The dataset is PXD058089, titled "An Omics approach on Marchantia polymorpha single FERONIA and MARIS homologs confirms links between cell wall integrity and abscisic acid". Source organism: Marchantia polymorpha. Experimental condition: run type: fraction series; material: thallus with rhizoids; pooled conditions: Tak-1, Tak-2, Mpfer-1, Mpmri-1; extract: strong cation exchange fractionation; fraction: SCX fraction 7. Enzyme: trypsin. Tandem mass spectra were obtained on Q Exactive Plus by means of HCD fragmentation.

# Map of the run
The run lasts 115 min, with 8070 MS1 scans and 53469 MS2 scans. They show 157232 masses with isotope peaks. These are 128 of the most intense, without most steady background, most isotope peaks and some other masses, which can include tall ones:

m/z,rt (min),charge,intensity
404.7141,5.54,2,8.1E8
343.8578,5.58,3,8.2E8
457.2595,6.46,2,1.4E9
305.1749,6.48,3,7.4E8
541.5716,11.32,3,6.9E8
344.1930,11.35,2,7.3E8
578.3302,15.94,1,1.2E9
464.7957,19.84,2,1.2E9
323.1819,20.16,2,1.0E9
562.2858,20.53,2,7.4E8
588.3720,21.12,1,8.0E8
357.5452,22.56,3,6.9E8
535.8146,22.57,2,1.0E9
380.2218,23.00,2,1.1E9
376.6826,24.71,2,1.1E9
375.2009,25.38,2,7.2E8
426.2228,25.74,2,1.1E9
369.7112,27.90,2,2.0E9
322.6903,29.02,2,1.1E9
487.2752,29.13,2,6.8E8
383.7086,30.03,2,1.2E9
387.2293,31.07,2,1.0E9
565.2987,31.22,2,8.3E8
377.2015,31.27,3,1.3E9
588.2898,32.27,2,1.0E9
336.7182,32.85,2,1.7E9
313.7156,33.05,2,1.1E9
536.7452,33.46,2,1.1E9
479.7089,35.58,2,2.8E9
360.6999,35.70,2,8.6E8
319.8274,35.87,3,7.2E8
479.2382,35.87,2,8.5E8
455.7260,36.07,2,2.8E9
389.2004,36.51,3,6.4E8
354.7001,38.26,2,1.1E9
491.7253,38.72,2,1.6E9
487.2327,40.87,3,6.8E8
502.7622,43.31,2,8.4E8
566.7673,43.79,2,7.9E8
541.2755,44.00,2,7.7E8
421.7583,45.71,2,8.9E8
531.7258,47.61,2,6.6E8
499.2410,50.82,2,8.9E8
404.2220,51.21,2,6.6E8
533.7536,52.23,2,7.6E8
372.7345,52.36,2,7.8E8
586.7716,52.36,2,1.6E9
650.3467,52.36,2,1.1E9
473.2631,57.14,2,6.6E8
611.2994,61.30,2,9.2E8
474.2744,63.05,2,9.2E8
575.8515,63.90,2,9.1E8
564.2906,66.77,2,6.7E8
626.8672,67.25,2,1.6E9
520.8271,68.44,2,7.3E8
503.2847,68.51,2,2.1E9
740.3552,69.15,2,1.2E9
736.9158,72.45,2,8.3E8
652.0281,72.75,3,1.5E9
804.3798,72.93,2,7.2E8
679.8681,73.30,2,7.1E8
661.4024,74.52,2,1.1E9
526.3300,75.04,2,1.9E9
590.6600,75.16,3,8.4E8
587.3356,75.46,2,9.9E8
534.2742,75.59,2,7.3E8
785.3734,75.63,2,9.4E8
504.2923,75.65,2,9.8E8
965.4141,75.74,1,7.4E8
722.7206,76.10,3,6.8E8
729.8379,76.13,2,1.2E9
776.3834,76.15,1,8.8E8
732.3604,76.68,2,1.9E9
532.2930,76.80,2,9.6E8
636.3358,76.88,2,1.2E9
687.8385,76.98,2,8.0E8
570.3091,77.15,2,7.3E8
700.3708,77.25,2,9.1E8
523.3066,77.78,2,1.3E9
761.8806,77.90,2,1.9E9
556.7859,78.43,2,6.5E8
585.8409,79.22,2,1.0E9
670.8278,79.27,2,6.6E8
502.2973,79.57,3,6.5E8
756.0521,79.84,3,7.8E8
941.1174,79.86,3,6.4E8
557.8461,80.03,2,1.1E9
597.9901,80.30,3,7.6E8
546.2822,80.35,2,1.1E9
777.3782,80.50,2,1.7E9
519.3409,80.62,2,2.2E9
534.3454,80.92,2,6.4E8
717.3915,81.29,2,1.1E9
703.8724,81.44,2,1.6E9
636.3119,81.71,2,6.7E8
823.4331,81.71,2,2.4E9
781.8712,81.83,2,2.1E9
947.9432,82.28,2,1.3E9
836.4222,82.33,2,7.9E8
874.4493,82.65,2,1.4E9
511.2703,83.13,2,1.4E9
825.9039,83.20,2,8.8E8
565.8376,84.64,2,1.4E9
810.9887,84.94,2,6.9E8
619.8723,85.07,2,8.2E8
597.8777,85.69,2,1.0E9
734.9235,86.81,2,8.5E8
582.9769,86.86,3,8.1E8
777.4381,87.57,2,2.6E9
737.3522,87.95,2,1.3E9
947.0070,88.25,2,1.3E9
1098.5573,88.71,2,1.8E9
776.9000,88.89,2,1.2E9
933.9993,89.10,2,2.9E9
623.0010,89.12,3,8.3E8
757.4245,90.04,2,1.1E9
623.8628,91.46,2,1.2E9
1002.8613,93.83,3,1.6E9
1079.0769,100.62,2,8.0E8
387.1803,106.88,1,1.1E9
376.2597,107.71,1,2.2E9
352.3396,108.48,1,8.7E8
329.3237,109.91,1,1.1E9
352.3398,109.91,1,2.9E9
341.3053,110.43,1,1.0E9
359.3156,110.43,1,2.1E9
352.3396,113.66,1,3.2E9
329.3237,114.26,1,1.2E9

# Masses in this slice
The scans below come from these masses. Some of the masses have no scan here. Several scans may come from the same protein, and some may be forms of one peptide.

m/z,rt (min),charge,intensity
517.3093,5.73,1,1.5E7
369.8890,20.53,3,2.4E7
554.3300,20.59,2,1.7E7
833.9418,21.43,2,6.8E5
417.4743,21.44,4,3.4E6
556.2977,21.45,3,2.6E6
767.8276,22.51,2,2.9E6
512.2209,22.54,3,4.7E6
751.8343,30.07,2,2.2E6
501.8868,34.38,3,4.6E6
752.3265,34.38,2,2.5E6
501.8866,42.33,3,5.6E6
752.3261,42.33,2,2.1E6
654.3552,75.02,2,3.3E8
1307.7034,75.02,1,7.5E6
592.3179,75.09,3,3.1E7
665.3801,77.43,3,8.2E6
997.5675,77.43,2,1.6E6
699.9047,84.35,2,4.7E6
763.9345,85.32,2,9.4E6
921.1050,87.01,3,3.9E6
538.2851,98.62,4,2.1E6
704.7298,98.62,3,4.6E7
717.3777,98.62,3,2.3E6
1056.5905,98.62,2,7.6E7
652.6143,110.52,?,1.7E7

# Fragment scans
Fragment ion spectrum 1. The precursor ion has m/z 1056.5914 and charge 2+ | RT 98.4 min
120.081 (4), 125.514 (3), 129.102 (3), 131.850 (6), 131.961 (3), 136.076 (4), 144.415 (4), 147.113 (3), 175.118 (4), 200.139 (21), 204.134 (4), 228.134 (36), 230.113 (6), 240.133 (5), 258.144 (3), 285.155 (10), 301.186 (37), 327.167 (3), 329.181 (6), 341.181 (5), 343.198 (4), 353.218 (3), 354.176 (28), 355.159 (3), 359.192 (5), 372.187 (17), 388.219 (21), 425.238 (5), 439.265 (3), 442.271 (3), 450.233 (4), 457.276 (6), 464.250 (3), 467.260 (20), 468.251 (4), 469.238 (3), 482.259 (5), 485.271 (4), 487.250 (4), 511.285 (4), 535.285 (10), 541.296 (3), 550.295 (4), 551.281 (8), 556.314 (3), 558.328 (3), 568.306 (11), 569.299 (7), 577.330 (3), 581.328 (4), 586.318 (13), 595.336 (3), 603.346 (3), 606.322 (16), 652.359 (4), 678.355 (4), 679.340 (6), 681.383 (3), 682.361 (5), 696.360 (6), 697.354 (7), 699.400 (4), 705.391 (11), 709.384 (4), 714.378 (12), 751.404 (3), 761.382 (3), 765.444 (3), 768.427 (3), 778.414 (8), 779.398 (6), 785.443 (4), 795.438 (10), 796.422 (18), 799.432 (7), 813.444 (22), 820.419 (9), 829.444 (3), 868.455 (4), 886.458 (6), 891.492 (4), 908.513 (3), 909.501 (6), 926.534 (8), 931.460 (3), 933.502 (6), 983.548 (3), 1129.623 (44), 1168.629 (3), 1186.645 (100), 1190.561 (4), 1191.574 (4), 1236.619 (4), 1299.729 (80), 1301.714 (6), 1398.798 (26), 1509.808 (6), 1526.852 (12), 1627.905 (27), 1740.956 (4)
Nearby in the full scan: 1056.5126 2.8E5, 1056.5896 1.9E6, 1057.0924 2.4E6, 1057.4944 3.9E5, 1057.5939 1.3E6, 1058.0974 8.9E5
Likeliest peptide: NIGSITQVIGPVLDVAFSPGK
Chance of being right: 0.99
Source protein: ATP synthase subunit beta, chloroplastic (atpB, P06284)
Fragment matches:
1186.645 → y(12)
1299.729 → y(13)
1129.623 → y(11)
301.186 → y(3)
228.134 → b(2)
354.176 → b(4)-H2O
1627.905 → y(16)
1398.798 → y(14)
813.444 → b(8)
200.139 → a(2)
388.219 → y(4)
467.260 → b(5)-H2O
796.422 → b(8)-NH3
372.187 → b(4)
606.322 → y(6)
586.318 → b(6)
714.378 → b(7)
1526.852 → y(15)
705.391 → y(7)
568.306 → b(6)-H2O
535.285 → y(5)
285.155 → b(3)
795.438 → b(8)-H2O
820.419 → y(8)
926.534 → b(9)
697.354 → b(7)-NH3
909.501 → b(9)-NH3
329.181 → internal TQV
230.113 → internal TQ
457.276 → a(5)
933.502 → y(9)
696.360 → b(7)-H2O
240.133 → internal IGS-H2O
359.192 → internal GSIT
425.238 → internal PVLD
120.081 → imm. F
204.134 → y(2)
485.271 → b(5)
343.198 → internal ITQ
983.548 → b(10)
258.144 → internal IGS
1168.629 → y(12)-H2O
908.513 → b(9)-H2O
147.113 → y(1)
129.102 → y(1)-H2O
556.314 → y(11)-H2O++
355.159 → b(4)-NH3

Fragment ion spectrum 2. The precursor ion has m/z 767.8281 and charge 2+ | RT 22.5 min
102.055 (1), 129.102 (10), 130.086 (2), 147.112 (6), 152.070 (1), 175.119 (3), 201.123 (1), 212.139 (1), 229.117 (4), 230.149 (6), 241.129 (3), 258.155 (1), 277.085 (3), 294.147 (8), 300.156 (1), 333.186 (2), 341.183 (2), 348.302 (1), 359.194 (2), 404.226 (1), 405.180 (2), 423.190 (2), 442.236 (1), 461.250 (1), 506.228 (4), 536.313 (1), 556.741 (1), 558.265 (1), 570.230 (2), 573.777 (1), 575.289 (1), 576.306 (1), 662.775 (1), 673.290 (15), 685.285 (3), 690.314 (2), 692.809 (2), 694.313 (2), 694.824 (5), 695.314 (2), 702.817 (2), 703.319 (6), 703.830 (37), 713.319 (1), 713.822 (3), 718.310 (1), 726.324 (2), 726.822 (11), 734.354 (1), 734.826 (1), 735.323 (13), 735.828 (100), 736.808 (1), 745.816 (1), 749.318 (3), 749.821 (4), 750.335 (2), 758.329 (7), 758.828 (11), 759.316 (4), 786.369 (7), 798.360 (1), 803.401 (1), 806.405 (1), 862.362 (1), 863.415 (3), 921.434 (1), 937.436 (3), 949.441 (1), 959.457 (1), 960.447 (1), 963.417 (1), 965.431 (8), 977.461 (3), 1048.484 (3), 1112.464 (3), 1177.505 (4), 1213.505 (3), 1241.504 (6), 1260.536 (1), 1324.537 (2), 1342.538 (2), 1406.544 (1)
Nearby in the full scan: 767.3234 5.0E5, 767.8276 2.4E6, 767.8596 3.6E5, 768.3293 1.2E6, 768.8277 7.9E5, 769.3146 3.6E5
Likeliest peptide: TREGNDLYM(diox)EM(ox)K
Chance of being right: 0.90
Source protein: ATP synthase subunit beta, chloroplastic (atpB, P06284)
Fragment matches:
735.828 → parent-CH4SO++
673.290 → b(6)
758.828 → parent-H2O++
129.102 → y(1)-H2O
294.147 → y(2)
786.369 → b(7)
230.149 → y(2)-CH4SO
147.112 → y(1)
1241.504 → b(10)
759.316 → parent-NH3++
1112.464 → b(9)
241.129 → b(2)-NH3
1213.505 → a(10)
685.285 → y(5)-CH4SO
405.180 → y(3)-H2O
359.194 → y(3)-CH4SO
130.086 → y(1)-NH3
1324.537 → b(11)-CH4SO
423.190 → y(3)
949.441 → b(8)
258.155 → b(2)
862.362 → y(6)
558.265 → b(5)
921.434 → a(8)
102.055 → imm. E
556.741 → b(9)++

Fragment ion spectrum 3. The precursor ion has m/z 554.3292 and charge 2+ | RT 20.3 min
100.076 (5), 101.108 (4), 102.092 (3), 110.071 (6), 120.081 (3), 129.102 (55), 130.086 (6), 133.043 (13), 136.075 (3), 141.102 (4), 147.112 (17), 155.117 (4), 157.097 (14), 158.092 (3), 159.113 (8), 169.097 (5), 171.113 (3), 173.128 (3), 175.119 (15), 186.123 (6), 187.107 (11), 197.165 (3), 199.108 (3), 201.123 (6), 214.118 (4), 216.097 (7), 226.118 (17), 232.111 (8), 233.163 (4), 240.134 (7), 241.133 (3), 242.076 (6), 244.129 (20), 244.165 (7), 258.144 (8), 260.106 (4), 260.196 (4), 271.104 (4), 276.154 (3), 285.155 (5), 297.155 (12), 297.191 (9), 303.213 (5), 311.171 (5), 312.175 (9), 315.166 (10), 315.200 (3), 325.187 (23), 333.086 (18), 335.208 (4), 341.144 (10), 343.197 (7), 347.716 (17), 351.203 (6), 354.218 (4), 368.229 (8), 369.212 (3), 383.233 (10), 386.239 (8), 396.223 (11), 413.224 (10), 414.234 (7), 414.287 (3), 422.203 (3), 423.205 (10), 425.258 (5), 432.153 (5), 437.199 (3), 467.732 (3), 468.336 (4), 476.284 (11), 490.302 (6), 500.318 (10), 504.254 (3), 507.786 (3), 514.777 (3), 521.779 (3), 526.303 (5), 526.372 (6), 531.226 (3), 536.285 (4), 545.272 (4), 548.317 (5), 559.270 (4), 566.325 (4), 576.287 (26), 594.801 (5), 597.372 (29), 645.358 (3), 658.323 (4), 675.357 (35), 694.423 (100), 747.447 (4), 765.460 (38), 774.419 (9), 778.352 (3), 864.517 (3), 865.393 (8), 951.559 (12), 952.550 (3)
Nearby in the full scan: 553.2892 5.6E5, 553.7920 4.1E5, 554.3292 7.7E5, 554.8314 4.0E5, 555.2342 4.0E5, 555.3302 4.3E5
Likeliest peptide: GVSVAPPPQKK
Chance of being right: 0.99
Source protein: Uncharacterized protein (AXG93_2255s1120, A0A176W6X8)
Fragment matches:
694.423 → y(6)
129.102 → a(2)
765.460 → y(7)
597.372 → y(5)
325.187 → b(4)-H2O
244.129 → b(3)
347.716 → y(6)++
226.118 → b(3)-H2O
147.112 → y(1)
157.097 → b(2)
951.559 → y(9)
187.107 → internal VS
396.223 → b(5)-H2O
476.284 → y(9)++
500.318 → y(4)
383.233 → y(7)++
258.144 → internal SVA
159.113 → internal VS-CO
386.239 → y(3)-NH3
343.197 → b(4)
414.234 → b(5)
240.134 → internal SVA-H2O
130.086 → y(1)-NH3
169.097 → internal AP
548.317 → internal PPPQK
101.108 → imm. K
141.102 → internal AP-CO
315.200 → a(4)
171.113 → internal VA

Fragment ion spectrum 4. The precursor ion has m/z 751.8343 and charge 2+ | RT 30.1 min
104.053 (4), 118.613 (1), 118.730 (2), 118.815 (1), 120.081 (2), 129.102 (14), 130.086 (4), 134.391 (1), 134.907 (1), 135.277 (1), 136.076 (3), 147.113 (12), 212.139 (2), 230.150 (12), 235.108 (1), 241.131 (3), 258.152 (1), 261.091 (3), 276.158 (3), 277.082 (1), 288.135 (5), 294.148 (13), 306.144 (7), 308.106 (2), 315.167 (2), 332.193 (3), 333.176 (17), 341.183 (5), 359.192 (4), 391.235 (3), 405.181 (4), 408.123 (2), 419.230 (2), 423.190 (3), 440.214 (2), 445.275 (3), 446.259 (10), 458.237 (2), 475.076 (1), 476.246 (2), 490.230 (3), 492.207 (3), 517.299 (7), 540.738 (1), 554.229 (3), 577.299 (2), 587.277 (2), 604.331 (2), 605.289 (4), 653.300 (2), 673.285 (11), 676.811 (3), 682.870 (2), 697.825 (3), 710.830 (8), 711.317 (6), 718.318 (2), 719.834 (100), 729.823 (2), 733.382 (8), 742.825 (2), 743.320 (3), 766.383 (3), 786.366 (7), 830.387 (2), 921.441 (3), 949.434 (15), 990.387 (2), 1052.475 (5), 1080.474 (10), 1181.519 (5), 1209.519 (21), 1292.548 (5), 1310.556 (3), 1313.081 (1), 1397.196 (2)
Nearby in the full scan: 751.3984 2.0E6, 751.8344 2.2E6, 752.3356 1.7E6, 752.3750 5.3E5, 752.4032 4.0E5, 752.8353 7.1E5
Compared with scan 2, the neutral mass is about 31.99 Da lighter. Shared peaks include that scan's b(2), b(6), b(7), b(8), y(1), y(2) and y(3). Shifted by that mass, divided by the ion's charge: scan 2's b(9) to 1080.474, b(9)++ to 540.738, b(10) to 1209.519, y(6) to 830.387.
Likeliest peptide: TREGNDLYMEM(ox)K
Chance of being right: 0.99
Source protein: ATP synthase subunit beta, chloroplastic (atpB, P06284)
Fragment matches:
719.834 → parent-CH4SO++
1209.519 → b(10)
949.434 → b(8)
129.102 → y(1)-H2O
294.148 → y(2)
147.113 → y(1)
230.150 → y(2)-CH4SO
673.285 → b(6)
1080.474 → b(9)
786.366 → b(7)
1181.519 → a(10)
1052.475 → a(9)
1292.548 → b(11)-CH4SO
130.086 → y(1)-NH3
104.053 → imm. M
405.181 → y(3)-H2O
359.192 → y(3)-CH4SO
241.131 → b(2)-NH3
490.230 → y(4)-CH4SO
554.229 → y(4)
136.076 → imm. Y
921.441 → a(8)
766.383 → y(6)-CH4SO
743.320 → parent-NH3++
423.190 → y(3)
742.825 → parent-H2O++
830.387 → y(6)
408.123 → internal MEM(ox)
540.738 → b(9)++
258.152 → b(2)

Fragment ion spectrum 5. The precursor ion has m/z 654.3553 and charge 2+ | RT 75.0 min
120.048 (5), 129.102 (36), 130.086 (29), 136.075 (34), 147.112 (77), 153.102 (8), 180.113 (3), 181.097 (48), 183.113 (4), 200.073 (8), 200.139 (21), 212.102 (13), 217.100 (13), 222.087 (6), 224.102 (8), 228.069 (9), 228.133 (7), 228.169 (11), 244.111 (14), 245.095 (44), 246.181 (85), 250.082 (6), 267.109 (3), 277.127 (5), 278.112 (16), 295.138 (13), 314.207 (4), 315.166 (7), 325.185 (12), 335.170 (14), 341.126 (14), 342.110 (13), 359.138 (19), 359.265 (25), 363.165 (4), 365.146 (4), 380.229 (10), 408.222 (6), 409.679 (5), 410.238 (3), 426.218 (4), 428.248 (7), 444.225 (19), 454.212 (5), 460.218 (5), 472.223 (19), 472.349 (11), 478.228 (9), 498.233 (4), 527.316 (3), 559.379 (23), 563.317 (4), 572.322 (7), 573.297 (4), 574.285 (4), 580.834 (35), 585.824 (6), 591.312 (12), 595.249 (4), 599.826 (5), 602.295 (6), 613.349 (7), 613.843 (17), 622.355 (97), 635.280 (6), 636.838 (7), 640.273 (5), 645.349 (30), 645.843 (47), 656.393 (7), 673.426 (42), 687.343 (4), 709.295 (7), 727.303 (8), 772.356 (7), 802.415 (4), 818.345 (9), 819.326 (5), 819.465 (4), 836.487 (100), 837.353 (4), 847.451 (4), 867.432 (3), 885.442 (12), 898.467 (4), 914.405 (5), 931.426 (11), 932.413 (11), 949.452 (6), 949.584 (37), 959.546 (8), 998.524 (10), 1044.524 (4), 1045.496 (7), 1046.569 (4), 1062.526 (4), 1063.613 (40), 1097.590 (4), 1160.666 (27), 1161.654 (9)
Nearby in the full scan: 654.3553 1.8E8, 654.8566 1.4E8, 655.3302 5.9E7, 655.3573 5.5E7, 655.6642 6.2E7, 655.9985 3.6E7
Likeliest peptide: M(ox)PNIYNSLIVK
Chance of being right: 0.99
Source protein: ATP synthase subunit beta, chloroplastic (atpB, P06284)
Fragment matches:
836.487 → y(7)
622.355 → parent-CH4SO++
246.181 → y(2)
147.112 → y(1)
181.097 → b(2)-CH4SO
645.843 → parent-NH3++
245.095 → b(2)
673.426 → y(6)
1063.613 → y(9)
129.102 → y(1)-H2O
580.834 → y(10)++
136.075 → imm. Y
645.349 → parent-H2O++
130.086 → y(1)-NH3
1160.666 → y(10)
359.265 → y(3)
559.379 → y(5)
200.139 → internal NI-CO
444.225 → a(4)
359.138 → b(3)
472.223 → b(4)
278.112 → internal YN
341.126 → b(3)-H2O
212.102 → internal PN
342.110 → b(3)-NH3
295.138 → b(3)-CH4SO
217.100 → a(2)
325.185 → internal PNI
885.442 → b(8)-CH4SO
228.169 → y(2)-H2O
931.426 → b(8)-H2O
932.413 → b(8)-NH3
472.349 → y(4)
998.524 → b(9)-CH4SO
818.345 → b(7)-H2O
478.228 → internal IYNS
572.322 → y(10)-NH3++
428.248 → internal NSLI
228.133 → internal NI
1045.496 → b(9)-NH3
772.356 → b(7)-CH4SO
656.393 → y(6)-NH3
315.166 → internal NSL
949.452 → b(8)
408.222 → b(4)-CH4SO
602.295 → internal PNIYN
635.280 → b(5)
819.326 → b(7)-NH3
120.048 → a(1)
454.212 → b(4)-H2O
1062.526 → b(9)
1044.524 → b(9)-H2O
819.465 → y(7)-NH3
314.207 → internal SLI
1097.590 → b(10)-CH4SO
365.146 → internal YNS
410.238 → y(7)-NH3++

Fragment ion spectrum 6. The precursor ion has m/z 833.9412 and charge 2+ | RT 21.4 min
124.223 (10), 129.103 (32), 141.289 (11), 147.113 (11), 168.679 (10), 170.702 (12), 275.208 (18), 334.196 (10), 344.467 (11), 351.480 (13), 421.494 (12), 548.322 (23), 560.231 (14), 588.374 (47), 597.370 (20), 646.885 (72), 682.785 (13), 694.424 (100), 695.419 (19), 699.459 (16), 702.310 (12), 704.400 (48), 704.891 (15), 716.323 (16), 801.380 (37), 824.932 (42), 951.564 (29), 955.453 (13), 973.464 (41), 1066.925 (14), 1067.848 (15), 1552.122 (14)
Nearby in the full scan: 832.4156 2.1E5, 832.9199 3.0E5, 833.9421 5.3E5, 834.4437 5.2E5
Relative to scan 3, the neutral mass is about 559.22 Da heavier. The peaks in common include that scan's y(1), y(5), y(6) and y(9). Shifted by that mass: that scan's b(2) to 716.323 (b(8) here), b(5) to 973.464 (b(11) here).
Likeliest peptide: SGDN(deam)GKGVSVAPPPQKK
Chance of being right: 0.98
Source protein: Uncharacterized protein (AXG93_2255s1120, A0A176W6X8)
Fragment matches:
694.424 → y(6)
646.885 → y(13)++
704.400 → y(14)++
824.932 → parent-H2O++
973.464 → b(11)
129.103 → y(1)-H2O
951.564 → y(9)
548.322 → internal PPPQK
597.370 → y(5)
275.208 → y(2)
716.323 → b(8)
560.231 → b(6)
955.453 → b(11)-H2O
147.113 → y(1)

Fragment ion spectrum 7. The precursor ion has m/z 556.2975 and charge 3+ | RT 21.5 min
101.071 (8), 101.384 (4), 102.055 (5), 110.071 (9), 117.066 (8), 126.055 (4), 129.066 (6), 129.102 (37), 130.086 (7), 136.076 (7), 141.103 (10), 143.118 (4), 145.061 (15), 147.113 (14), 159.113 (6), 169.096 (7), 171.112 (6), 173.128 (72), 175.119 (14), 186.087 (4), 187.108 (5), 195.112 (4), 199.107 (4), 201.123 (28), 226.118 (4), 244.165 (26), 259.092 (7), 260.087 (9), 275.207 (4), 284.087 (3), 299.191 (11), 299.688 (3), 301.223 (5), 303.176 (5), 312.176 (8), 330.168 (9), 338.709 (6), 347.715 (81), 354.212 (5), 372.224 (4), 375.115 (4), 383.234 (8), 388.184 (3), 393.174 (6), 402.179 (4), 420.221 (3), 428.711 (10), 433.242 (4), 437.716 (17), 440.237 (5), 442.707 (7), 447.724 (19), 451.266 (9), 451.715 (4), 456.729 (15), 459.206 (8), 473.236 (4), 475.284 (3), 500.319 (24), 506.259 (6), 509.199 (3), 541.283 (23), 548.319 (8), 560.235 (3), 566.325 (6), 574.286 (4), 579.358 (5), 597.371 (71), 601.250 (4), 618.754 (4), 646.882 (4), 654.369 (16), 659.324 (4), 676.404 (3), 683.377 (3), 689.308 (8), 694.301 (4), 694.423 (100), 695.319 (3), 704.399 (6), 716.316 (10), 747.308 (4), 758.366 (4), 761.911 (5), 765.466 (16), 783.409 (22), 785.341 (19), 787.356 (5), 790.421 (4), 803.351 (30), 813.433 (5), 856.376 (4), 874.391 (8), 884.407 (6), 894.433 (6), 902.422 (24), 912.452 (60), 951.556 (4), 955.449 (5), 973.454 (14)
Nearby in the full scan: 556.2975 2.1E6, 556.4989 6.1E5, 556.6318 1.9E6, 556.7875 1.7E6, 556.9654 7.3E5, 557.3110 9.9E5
The same neutral mass as scan 6, in a different charge state and at about the same time. Recurring here: scan 6's b(11), y(1), y(2), y(5), y(6), y(9), y(13)++ and y(14)++.
Likeliest peptide: SGDN(deam)GKGVSVAPPPQKK
Chance of being right: 0.99
Source protein: Uncharacterized protein (AXG93_2255s1120, A0A176W6X8)
Fragment matches:
694.423 → y(6)
347.715 → y(6)++
597.371 → y(5)
129.102 → y(1)-H2O
803.351 → b(9)
902.422 → b(10)
500.319 → y(4)
785.341 → b(9)-H2O
765.466 → y(7)
145.061 → b(2)
147.113 → y(1)
973.454 → b(11)
299.191 → y(5)++
716.316 → b(8)
141.103 → internal AP-CO
451.266 → internal PPQK
260.087 → b(3)
101.071 → imm. Q
548.319 → internal PPPQK
117.066 → a(2)
383.234 → y(7)++
442.707 → b(10)-H2O++
130.086 → y(1)-NH3
169.096 → internal AP
171.112 → internal VA
159.113 → internal VS-CO
884.407 → b(10)-H2O
704.399 → y(14)++
393.174 → b(9)-H2O++
354.212 → internal PQK
761.911 → y(15)++
187.108 → internal VS
955.449 → b(11)-H2O
790.421 → y(16)++
275.207 → y(2)
951.556 → y(9)
451.715 → b(10)++
226.118 → internal PQ
195.112 → internal PP
143.118 → internal VA-CO
402.179 → b(9)++
646.882 → y(13)++
375.115 → b(4)
372.224 → internal KGVS
420.221 → internal PPPQ
560.235 → b(6)

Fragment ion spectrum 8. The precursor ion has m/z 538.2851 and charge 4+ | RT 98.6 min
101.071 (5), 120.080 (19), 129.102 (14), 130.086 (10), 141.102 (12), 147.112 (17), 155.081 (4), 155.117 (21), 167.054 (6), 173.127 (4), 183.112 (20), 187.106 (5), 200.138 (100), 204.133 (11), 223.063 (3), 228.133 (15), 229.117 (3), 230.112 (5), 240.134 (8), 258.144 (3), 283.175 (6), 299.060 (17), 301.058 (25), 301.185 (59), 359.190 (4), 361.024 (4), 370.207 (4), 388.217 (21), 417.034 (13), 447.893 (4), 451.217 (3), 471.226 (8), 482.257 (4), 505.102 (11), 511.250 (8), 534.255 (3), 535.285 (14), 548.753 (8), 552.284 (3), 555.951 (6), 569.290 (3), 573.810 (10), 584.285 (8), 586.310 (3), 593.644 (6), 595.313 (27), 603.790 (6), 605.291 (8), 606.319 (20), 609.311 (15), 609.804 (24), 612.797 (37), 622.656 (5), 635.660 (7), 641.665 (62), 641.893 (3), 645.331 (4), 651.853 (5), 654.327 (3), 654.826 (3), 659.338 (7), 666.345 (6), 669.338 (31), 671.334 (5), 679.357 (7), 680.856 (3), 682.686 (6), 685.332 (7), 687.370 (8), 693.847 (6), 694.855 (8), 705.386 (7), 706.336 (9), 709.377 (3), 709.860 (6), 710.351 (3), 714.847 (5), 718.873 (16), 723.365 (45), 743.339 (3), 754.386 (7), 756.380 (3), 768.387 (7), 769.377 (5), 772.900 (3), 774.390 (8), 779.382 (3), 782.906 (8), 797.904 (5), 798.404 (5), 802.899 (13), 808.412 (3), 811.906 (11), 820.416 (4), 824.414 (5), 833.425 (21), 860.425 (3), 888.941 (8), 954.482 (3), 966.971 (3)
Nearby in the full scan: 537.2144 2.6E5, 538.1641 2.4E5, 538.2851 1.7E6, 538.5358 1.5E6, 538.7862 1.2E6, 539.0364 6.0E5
Compared with scan 1, the neutral mass is about 37.94 Da heavier. Recurring here: that scan's b(6), y(1), y(2), y(3), y(4), y(5), y(6) and y(7).
Likeliest peptide: NIGSITQVIGPVLDVAFSPGK and a calcium ion in place of two protons (+37.947 Da), position not fixed by the fragments
Chance of being right: 0.90
Source protein: ATP synthase subunit beta, chloroplastic (atpB, P06284)
Fragment matches:
200.138 → a(2)
301.185 → y(3)
612.797 → y(12)++
669.338 → y(13)++
388.217 → y(4)
833.425 → y(16)++
606.319 → y(6)
120.080 → imm. F
147.112 → y(1)
718.873 → y(14)++
228.133 → b(2)
535.285 → y(5)
129.102 → y(1)-H2O
204.133 → y(2)
130.086 → y(1)-NH3
240.134 → internal IGS-H2O
782.906 → y(15)++
584.285 → y(11)++
774.390 → y(15)-NH3++
705.386 → y(7)
603.790 → y(12)-H2O++
283.175 → y(3)-H2O
709.860 → y(14)-H2O++
187.106 → y(2)-NH3
101.071 → imm. Q
824.414 → y(16)-H2O++
230.112 → internal TQ
370.207 → y(4)-H2O
155.081 → internal GP
359.190 → internal GSIT
569.290 → b(6)-NH3
258.144 → internal IGS
586.310 → b(6)

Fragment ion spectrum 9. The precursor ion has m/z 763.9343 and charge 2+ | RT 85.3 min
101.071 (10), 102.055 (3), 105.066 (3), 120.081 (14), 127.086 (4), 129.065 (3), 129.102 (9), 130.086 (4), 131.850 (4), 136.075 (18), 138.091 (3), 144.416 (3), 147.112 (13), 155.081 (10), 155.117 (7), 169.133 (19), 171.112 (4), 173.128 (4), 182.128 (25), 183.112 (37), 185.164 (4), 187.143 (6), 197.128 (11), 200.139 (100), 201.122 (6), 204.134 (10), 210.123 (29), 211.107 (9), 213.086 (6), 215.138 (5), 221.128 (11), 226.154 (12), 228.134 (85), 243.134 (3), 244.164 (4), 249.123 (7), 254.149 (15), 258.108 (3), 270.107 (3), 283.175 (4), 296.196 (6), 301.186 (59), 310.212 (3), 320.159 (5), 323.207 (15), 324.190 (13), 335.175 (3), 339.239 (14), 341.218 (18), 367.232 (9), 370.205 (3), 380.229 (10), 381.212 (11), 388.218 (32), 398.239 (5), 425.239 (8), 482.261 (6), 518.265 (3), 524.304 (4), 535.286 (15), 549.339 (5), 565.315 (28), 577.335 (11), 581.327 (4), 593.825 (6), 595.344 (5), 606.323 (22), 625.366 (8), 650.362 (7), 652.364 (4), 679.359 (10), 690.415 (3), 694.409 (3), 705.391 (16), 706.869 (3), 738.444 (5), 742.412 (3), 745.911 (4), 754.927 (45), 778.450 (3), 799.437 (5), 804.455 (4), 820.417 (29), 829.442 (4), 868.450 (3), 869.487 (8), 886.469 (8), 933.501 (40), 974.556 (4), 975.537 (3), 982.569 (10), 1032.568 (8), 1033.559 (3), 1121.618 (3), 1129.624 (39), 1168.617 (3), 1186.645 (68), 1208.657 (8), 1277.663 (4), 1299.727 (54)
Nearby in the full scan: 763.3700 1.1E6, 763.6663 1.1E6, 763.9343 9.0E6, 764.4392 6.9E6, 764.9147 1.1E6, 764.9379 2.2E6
Compared with scan 1, this peptide measures about 585.31 Da lighter. Recurring here: scan 1's y(5), y(6), y(7), y(8), y(9), y(11), y(12) and y(13). Shifted by that mass: that scan's b(8) to 228.134 (b(2) here), b(9) to 341.218 (b(3) here), b(10) to 398.239 (b(4) here).
Likeliest peptide: QVIGPVLDVAFSPGK
Chance of being right: 0.99
Source protein: ATP synthase subunit beta, chloroplastic (atpB, P06284)
Fragment matches:
200.139 → a(2)
228.134 → b(2)
1186.645 → y(12)
301.186 → y(3)
1299.727 → y(13)
754.927 → parent-H2O++
933.501 → y(9)
1129.624 → y(11)
388.218 → y(4)
820.417 → y(8)
210.123 → b(2)-H2O
565.315 → y(11)++
606.323 → y(6)
169.133 → internal PV-CO
341.218 → b(3)
705.391 → y(7)
323.207 → b(3)-H2O
535.286 → y(5)
254.149 → internal GPV
120.081 → imm. F
324.190 → b(3)-NH3
147.112 → y(1)
577.335 → b(6)-NH3
197.128 → internal PV
381.212 → b(4)-NH3
155.081 → internal GP
380.229 → b(4)-H2O
204.134 → y(2)
101.071 → a(1)
129.102 → y(1)-H2O
211.107 → b(2)-NH3
367.232 → internal VIGP
425.239 → internal PVLD
1032.568 → y(10)
1208.657 → b(12)-H2O
650.362 → y(13)++
593.825 → y(12)++
398.239 → b(4)
595.344 → internal PVLDVA
974.556 → b(10)-H2O
804.455 → b(8)-H2O
130.086 → y(1)-NH3
171.112 → internal IG
127.086 → internal GP-CO
283.175 → y(3)-H2O
524.304 → internal PVLDV
310.212 → internal PVL
518.265 → y(5)-NH3
690.415 → b(7)-NH3
370.205 → y(4)-H2O

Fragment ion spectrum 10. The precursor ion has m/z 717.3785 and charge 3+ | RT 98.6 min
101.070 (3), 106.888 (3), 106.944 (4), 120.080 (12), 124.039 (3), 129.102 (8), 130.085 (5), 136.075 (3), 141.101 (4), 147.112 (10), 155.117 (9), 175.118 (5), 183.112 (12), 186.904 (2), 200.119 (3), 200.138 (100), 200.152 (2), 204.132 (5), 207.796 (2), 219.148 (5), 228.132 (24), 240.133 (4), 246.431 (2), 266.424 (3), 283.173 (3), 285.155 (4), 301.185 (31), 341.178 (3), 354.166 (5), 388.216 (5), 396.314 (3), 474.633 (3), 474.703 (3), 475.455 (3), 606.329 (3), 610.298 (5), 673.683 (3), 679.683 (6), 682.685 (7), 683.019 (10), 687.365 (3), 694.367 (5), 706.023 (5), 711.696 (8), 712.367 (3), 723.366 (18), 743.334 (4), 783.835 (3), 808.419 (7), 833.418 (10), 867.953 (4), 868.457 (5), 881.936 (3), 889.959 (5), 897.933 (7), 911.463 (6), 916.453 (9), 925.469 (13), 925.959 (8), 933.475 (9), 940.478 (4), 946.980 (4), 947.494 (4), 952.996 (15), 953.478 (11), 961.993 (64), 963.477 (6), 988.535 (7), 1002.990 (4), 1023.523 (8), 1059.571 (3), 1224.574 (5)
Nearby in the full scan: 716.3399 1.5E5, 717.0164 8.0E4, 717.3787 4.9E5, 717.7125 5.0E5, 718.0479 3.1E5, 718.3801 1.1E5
Same neutral mass as scan 8, at another charge and at about the same time. The peaks in common include that scan's b(2), y(1), y(2), y(3), y(4), y(6) and y(16)++.
Likeliest peptide: NIGSITQVIGPVLDVAFSPGK + a calcium ion in place of two protons (+37.947 Da) (site open)
Chance of being right: 0.90
Source protein: ATP synthase subunit beta, chloroplastic (atpB, P06284)
Fragment matches:
200.138 → a(2)
961.993 → y(19)++
301.185 → y(3)
228.132 → b(2)
952.996 → y(19)-H2O++
120.080 → imm. F
953.478 → y(19)-NH3++
833.418 → y(16)++
147.112 → y(1)
933.475 → y(18)++
711.696 → parent-NH3+++
129.102 → y(1)-H2O
204.132 → y(2)
130.085 → y(1)-NH3
388.216 → y(4)
889.959 → y(17)++
1224.574 → y(12)
285.155 → b(3)
687.365 → y(7)-H2O
283.173 → y(3)-H2O
606.329 → y(6)
101.070 → imm. Q

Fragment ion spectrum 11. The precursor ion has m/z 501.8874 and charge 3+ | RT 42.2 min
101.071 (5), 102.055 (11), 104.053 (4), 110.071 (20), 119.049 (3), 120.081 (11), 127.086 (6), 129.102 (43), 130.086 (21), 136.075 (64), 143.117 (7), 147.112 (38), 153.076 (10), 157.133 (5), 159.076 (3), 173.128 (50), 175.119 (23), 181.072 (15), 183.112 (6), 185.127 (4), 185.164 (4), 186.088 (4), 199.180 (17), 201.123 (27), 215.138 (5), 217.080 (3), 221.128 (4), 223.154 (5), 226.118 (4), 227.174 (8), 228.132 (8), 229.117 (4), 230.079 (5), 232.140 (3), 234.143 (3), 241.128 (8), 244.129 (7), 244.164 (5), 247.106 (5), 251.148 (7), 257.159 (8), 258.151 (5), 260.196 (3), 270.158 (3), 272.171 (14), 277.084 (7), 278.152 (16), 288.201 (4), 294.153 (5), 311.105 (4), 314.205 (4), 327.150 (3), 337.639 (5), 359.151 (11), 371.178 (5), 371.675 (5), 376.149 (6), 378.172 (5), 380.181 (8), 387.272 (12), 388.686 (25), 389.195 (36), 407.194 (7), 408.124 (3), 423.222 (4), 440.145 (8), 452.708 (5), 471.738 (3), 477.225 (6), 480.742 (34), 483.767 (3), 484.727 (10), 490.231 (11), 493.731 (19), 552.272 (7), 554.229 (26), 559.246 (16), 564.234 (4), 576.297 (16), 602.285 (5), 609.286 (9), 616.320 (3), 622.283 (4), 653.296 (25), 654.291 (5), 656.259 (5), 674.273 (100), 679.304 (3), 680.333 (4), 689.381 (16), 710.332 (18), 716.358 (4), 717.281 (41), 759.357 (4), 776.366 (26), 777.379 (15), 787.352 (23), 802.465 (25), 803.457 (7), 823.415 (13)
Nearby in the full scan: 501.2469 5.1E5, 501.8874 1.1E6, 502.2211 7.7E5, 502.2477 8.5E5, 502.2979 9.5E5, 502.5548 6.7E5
Against scan 4, this peptide measures about 0.99 Da heavier. Recurring here: scan 4's y(1) and y(4). Moved by the same mass: scan 4's b(6) to 674.273, b(7) to 787.352.
Likeliest peptide: TREGN(deam)DLYM(ox)EMK
Chance of being right: 0.98
Source protein: ATP synthase subunit beta, chloroplastic (atpB, P06284)
Fragment matches:
674.273 → b(6)
136.075 → imm. Y
129.102 → y(1)-H2O
147.112 → y(1)
554.229 → y(4)
653.296 → y(5)-CH4SO
787.352 → b(7)
130.086 → y(1)-NH3
559.246 → b(5)
278.152 → y(2)
490.231 → y(4)-CH4SO
359.151 → y(5)++
102.055 → imm. E
440.145 → internal YM(ox)E
241.128 → b(2)-NH3
407.194 → y(3)
337.639 → b(6)++
656.259 → b(6)-H2O
759.357 → a(7)
104.053 → imm. M
408.124 → internal M(ox)EM
327.150 → y(5)-CH4SO++

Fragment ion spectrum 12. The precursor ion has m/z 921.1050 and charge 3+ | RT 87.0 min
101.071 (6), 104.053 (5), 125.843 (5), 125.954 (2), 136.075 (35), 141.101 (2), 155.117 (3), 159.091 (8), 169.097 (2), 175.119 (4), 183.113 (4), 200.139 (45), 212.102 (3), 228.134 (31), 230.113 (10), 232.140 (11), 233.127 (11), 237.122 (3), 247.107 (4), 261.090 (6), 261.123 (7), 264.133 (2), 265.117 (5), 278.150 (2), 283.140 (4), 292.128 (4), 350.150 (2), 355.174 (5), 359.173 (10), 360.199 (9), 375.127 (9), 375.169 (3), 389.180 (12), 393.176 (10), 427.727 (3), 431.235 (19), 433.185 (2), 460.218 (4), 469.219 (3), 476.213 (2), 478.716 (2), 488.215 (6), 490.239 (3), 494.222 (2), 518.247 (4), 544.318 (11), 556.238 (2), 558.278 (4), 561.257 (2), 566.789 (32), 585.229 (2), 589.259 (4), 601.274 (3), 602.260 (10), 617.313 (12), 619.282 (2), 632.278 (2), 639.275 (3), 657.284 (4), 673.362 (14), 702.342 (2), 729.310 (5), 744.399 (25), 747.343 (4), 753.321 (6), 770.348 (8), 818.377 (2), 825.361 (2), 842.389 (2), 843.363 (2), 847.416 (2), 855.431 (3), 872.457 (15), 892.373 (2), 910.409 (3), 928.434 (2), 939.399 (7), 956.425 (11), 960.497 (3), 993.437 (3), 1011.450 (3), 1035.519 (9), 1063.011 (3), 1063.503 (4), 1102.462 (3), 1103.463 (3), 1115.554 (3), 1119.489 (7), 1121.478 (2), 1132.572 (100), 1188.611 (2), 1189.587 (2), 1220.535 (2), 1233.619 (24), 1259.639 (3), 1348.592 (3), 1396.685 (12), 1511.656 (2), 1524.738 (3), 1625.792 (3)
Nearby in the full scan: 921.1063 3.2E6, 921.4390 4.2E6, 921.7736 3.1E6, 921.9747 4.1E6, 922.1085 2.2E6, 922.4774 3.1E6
Likeliest peptide: no confident match

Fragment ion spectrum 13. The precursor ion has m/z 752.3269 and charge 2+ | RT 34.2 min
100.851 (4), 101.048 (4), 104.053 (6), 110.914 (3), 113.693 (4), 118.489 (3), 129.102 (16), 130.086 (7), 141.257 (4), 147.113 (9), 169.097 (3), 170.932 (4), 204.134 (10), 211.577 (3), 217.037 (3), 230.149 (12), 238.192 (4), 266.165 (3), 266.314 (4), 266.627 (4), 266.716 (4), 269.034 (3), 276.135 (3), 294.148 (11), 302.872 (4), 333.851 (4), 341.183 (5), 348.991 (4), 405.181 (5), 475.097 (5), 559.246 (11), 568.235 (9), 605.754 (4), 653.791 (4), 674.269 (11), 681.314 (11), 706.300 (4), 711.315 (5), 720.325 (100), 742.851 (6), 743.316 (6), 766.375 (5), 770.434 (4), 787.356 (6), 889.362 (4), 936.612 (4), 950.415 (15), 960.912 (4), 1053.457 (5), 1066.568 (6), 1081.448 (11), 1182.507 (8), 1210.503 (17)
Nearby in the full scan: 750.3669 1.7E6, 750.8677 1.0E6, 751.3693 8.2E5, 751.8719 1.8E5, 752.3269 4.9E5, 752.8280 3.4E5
Same neutral mass as scan 11, at another charge, but 8 min earlier. A modification may sit on another residue here, which would move the fragments between the two sites. Recurring here: scan 11's b(5), b(6), b(7) and y(1).
Likeliest peptide: TREGN(deam)DLYMEM(ox)K
Chance of being right: 0.95
Source protein: ATP synthase subunit beta, chloroplastic (atpB, P06284)
Fragment matches:
720.325 → parent-CH4SO++
1210.503 → b(10)
129.102 → y(1)-H2O
950.415 → b(8)
230.149 → y(2)-CH4SO
559.246 → b(5)
294.148 → y(2)
674.269 → b(6)
147.113 → y(1)
1182.507 → a(10)
130.086 → y(1)-NH3
743.316 → parent-H2O++
104.053 → imm. M
787.356 → b(7)
405.181 → y(3)-H2O
766.375 → y(6)-CH4SO
1053.457 → y(9)-CH4SO
605.754 → b(10)++
276.135 → y(2)-H2O

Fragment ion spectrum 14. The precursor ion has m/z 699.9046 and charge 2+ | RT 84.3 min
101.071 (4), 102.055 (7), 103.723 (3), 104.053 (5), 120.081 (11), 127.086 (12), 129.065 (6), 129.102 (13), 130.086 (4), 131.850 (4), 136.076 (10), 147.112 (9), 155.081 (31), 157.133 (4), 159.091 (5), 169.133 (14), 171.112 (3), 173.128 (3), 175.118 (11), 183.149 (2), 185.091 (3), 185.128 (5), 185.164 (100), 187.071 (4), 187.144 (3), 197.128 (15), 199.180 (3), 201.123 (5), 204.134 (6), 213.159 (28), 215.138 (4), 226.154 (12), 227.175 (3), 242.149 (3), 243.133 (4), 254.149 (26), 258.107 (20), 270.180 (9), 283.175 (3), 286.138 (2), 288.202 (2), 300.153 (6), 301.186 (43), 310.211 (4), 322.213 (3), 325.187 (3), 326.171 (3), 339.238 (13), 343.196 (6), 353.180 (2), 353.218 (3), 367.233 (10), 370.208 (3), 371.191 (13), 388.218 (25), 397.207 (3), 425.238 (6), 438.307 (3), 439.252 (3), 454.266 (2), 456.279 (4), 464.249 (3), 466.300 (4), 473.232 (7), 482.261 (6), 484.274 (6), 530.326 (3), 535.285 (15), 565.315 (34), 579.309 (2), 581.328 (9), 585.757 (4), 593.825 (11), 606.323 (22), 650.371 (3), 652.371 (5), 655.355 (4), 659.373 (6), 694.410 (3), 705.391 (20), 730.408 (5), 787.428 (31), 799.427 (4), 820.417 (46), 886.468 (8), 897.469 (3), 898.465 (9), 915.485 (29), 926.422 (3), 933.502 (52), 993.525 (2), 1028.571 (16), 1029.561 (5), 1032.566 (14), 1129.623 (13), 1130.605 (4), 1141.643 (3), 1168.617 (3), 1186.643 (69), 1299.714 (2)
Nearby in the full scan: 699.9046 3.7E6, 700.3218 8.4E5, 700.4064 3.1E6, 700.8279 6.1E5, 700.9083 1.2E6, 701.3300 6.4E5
Compared with scan 9, this peptide measures about 128.06 Da lighter. Shared peaks include that scan's y(8), y(9), y(10), y(11), y(11)++, y(12), y(12)++ and y(13)++. Moved by the same mass: that scan's b(3) to 213.159 (b(2) here), b(4) to 270.180 (b(3) here).
Likeliest peptide: VIGPVLDVAFSPGK
Chance of being right: 0.99
Source protein: ATP synthase subunit beta, chloroplastic (atpB, P06284)
Fragment matches:
185.164 → a(2)
1186.643 → y(12)
933.502 → y(9)
820.417 → y(8)
301.186 → y(3)
565.315 → y(11)++
155.081 → internal GP
915.485 → y(9)-H2O
213.159 → b(2)
254.149 → internal GPV
388.218 → y(4)
606.323 → y(6)
705.391 → y(7)
535.285 → y(5)
197.128 → internal PV
169.133 → internal PV-CO
1032.566 → y(10)
1129.623 → y(11)
339.238 → a(4)
371.191 → y(4)-NH3
129.102 → y(1)-H2O
127.086 → internal GP-CO
120.081 → imm. F
593.825 → y(12)++
367.233 → b(4)
270.180 → b(3)
147.112 → y(1)
204.134 → y(2)
425.238 → internal PVLD
130.086 → y(1)-NH3
310.211 → internal PVL
466.300 → b(5)
283.175 → y(3)-H2O
438.307 → a(5)
185.091 → internal SP
171.112 → internal IG
650.371 → y(13)++
694.410 → b(7)
370.208 → y(4)-H2O
286.138 → internal DVA

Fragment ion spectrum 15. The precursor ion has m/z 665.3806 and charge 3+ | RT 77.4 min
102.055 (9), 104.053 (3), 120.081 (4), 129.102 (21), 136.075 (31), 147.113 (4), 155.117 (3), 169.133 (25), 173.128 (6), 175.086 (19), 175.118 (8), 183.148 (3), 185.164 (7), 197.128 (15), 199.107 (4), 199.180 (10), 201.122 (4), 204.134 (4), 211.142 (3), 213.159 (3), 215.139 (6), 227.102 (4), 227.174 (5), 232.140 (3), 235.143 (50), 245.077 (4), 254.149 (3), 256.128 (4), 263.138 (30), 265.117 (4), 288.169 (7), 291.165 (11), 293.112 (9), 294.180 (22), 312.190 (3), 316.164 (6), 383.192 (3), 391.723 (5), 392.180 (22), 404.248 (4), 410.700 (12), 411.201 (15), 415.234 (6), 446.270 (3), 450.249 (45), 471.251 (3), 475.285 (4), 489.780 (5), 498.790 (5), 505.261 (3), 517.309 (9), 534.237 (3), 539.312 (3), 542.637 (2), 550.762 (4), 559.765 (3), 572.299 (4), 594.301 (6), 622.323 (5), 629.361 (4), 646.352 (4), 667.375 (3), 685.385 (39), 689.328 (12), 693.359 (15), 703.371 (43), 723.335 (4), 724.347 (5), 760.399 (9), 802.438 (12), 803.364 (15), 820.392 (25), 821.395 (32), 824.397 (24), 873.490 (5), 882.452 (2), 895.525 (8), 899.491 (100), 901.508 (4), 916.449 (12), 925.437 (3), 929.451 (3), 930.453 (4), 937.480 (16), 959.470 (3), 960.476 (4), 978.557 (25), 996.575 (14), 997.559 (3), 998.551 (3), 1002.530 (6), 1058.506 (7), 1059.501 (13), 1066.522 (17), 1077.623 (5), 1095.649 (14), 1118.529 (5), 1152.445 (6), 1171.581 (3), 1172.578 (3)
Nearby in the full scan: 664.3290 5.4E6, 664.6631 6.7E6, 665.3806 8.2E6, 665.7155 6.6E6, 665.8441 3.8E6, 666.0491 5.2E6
Likeliest peptide: KVIDTGAPLTVPVGEATLGR
Chance of being right: 0.99
Source protein: ATP synthase subunit beta, chloroplastic (atpB, P06284)
Fragment matches:
899.491 → y(9)
450.249 → y(9)++
703.371 → y(7)
685.385 → b(7)
978.557 → b(10)-H2O
294.180 → internal PLT-H2O
1095.649 → b(11)
996.575 → b(10)
802.438 → y(8)
517.309 → y(5)
102.055 → imm. E
895.525 → b(9)
175.118 → y(1)
873.490 → b(18)-NH3++
489.780 → b(10)-H2O++
1077.623 → b(11)-H2O
391.723 → b(8)++
498.790 → b(10)++
646.352 → y(6)
901.508 → b(19)-H2O++
998.551 → y(10)
232.140 → y(2)
446.270 → y(4)
211.142 → b(2)-NH3
312.190 → internal PLT
539.312 → b(5)-H2O
254.149 → internal PVG
383.192 → internal PVGE
997.559 → parent++
667.375 → b(7)-H2O

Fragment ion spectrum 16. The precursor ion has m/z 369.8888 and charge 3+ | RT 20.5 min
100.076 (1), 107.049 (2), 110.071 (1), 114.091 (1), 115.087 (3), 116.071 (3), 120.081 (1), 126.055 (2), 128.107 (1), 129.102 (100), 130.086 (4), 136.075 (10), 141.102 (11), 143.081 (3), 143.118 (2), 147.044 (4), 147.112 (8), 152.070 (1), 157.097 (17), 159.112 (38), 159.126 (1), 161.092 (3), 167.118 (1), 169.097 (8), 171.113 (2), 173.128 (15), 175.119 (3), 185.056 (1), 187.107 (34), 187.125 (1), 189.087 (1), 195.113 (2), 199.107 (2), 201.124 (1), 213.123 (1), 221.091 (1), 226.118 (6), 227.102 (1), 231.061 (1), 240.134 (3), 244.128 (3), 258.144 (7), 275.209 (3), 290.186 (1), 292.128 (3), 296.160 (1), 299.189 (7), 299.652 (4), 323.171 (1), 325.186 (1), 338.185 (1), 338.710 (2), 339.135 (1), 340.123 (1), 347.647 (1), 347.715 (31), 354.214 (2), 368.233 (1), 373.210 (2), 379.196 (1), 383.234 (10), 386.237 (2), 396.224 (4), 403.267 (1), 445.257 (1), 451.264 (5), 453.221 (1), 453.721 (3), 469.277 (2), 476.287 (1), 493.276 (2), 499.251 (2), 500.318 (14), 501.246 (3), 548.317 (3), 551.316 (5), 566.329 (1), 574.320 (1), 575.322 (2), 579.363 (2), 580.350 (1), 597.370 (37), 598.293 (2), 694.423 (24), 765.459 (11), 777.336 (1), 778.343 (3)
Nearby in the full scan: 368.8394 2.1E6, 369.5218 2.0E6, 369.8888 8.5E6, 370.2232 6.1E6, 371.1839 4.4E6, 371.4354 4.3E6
Same neutral mass as scan 3, at another charge and at about the same time. Shared peaks include that scan's y(1), y(4), y(5), y(6), y(6)++, y(7), y(7)++ and y(9)++.
Likeliest peptide: GVSVAPPPQKK
Chance of being right: 0.99
Source protein: Uncharacterized protein (AXG93_2255s1120, A0A176W6X8)
Fragment matches:
129.102 → a(2)
159.112 → internal VS-CO
597.370 → y(5)
187.107 → internal VS
347.715 → y(6)++
694.423 → y(6)
157.097 → b(2)
500.318 → y(4)
141.102 → internal AP-CO
765.459 → y(7)
383.234 → y(7)++
169.097 → internal AP
147.112 → y(1)
258.144 → internal SVA
299.189 → y(5)++
226.118 → b(3)-H2O
451.264 → internal PPQK
130.086 → y(1)-NH3
396.224 → b(5)-H2O
244.128 → b(3)
275.209 → y(2)
548.317 → internal PPPQK
240.134 → internal SVA-H2O
354.214 → internal PQK
195.113 → internal PP
493.276 → b(6)-H2O
171.113 → internal VA
386.237 → y(3)-NH3
143.118 → internal VA-CO
323.171 → internal PPQ
476.287 → y(9)++
325.186 → b(4)-H2O
403.267 → y(3)
167.118 → internal PP-CO

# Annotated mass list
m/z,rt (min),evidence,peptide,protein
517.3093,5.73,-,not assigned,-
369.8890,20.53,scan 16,GVSVAPPPQKK,Uncharacterized protein (A0A176W6X8)
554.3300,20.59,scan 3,GVSVAPPPQKK,Uncharacterized protein (A0A176W6X8)
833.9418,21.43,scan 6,SGDN(deam)GKGVSVAPPPQKK,Uncharacterized protein (A0A176W6X8)
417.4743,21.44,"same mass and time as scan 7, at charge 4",SGDN(deam)GKGVSVAPPPQKK,Uncharacterized protein (A0A176W6X8)
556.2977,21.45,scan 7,SGDN(deam)GKGVSVAPPPQKK,Uncharacterized protein (A0A176W6X8)
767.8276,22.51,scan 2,TREGNDLYM(diox)EM(ox)K,atpB
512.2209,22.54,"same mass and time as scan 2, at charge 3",TREGNDLYM(diox)EM(ox)K,atpB
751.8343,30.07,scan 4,TREGNDLYMEM(ox)K,atpB
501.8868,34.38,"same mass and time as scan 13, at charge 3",TREGN(deam)DLYMEM(ox)K,atpB
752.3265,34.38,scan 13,TREGN(deam)DLYMEM(ox)K,atpB
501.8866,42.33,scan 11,TREGN(deam)DLYM(ox)EMK,atpB
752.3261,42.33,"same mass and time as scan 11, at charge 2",TREGN(deam)DLYM(ox)EMK,atpB
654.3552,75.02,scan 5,M(ox)PNIYNSLIVK,atpB
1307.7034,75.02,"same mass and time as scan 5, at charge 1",M(ox)PNIYNSLIVK,atpB
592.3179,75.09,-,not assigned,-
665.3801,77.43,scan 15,KVIDTGAPLTVPVGEATLGR,atpB
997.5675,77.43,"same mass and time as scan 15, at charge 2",KVIDTGAPLTVPVGEATLGR,atpB
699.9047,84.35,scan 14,VIGPVLDVAFSPGK,atpB
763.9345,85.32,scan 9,QVIGPVLDVAFSPGK,atpB
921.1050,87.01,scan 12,not assigned,-
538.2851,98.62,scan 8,"NIGSITQVIGPVLDVAFSPGK plus a calcium ion in place of two protons (+37.947 Da), site not determined",atpB
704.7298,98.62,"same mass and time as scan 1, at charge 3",NIGSITQVIGPVLDVAFSPGK,atpB
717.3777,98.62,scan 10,"NIGSITQVIGPVLDVAFSPGK plus a calcium ion in place of two protons (+37.947 Da), site not determined",atpB
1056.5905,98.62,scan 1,NIGSITQVIGPVLDVAFSPGK,atpB
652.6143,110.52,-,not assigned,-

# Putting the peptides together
- Scans 1, 2, 4, 5, 8, 9, 10, 11, 13, 14 and 15: 6 peptides of ATP synthase subunit beta, chloroplastic (atpB, P06284). These scans cover residues 17-48, 88-107 and 204-215 of its 492 residues.
- Scans 3, 6, 7 and 16: 2 peptides of Uncharacterized protein (AXG93_2255s1120, A0A176W6X8). These scans cover residues 101-117 of its 124 residues.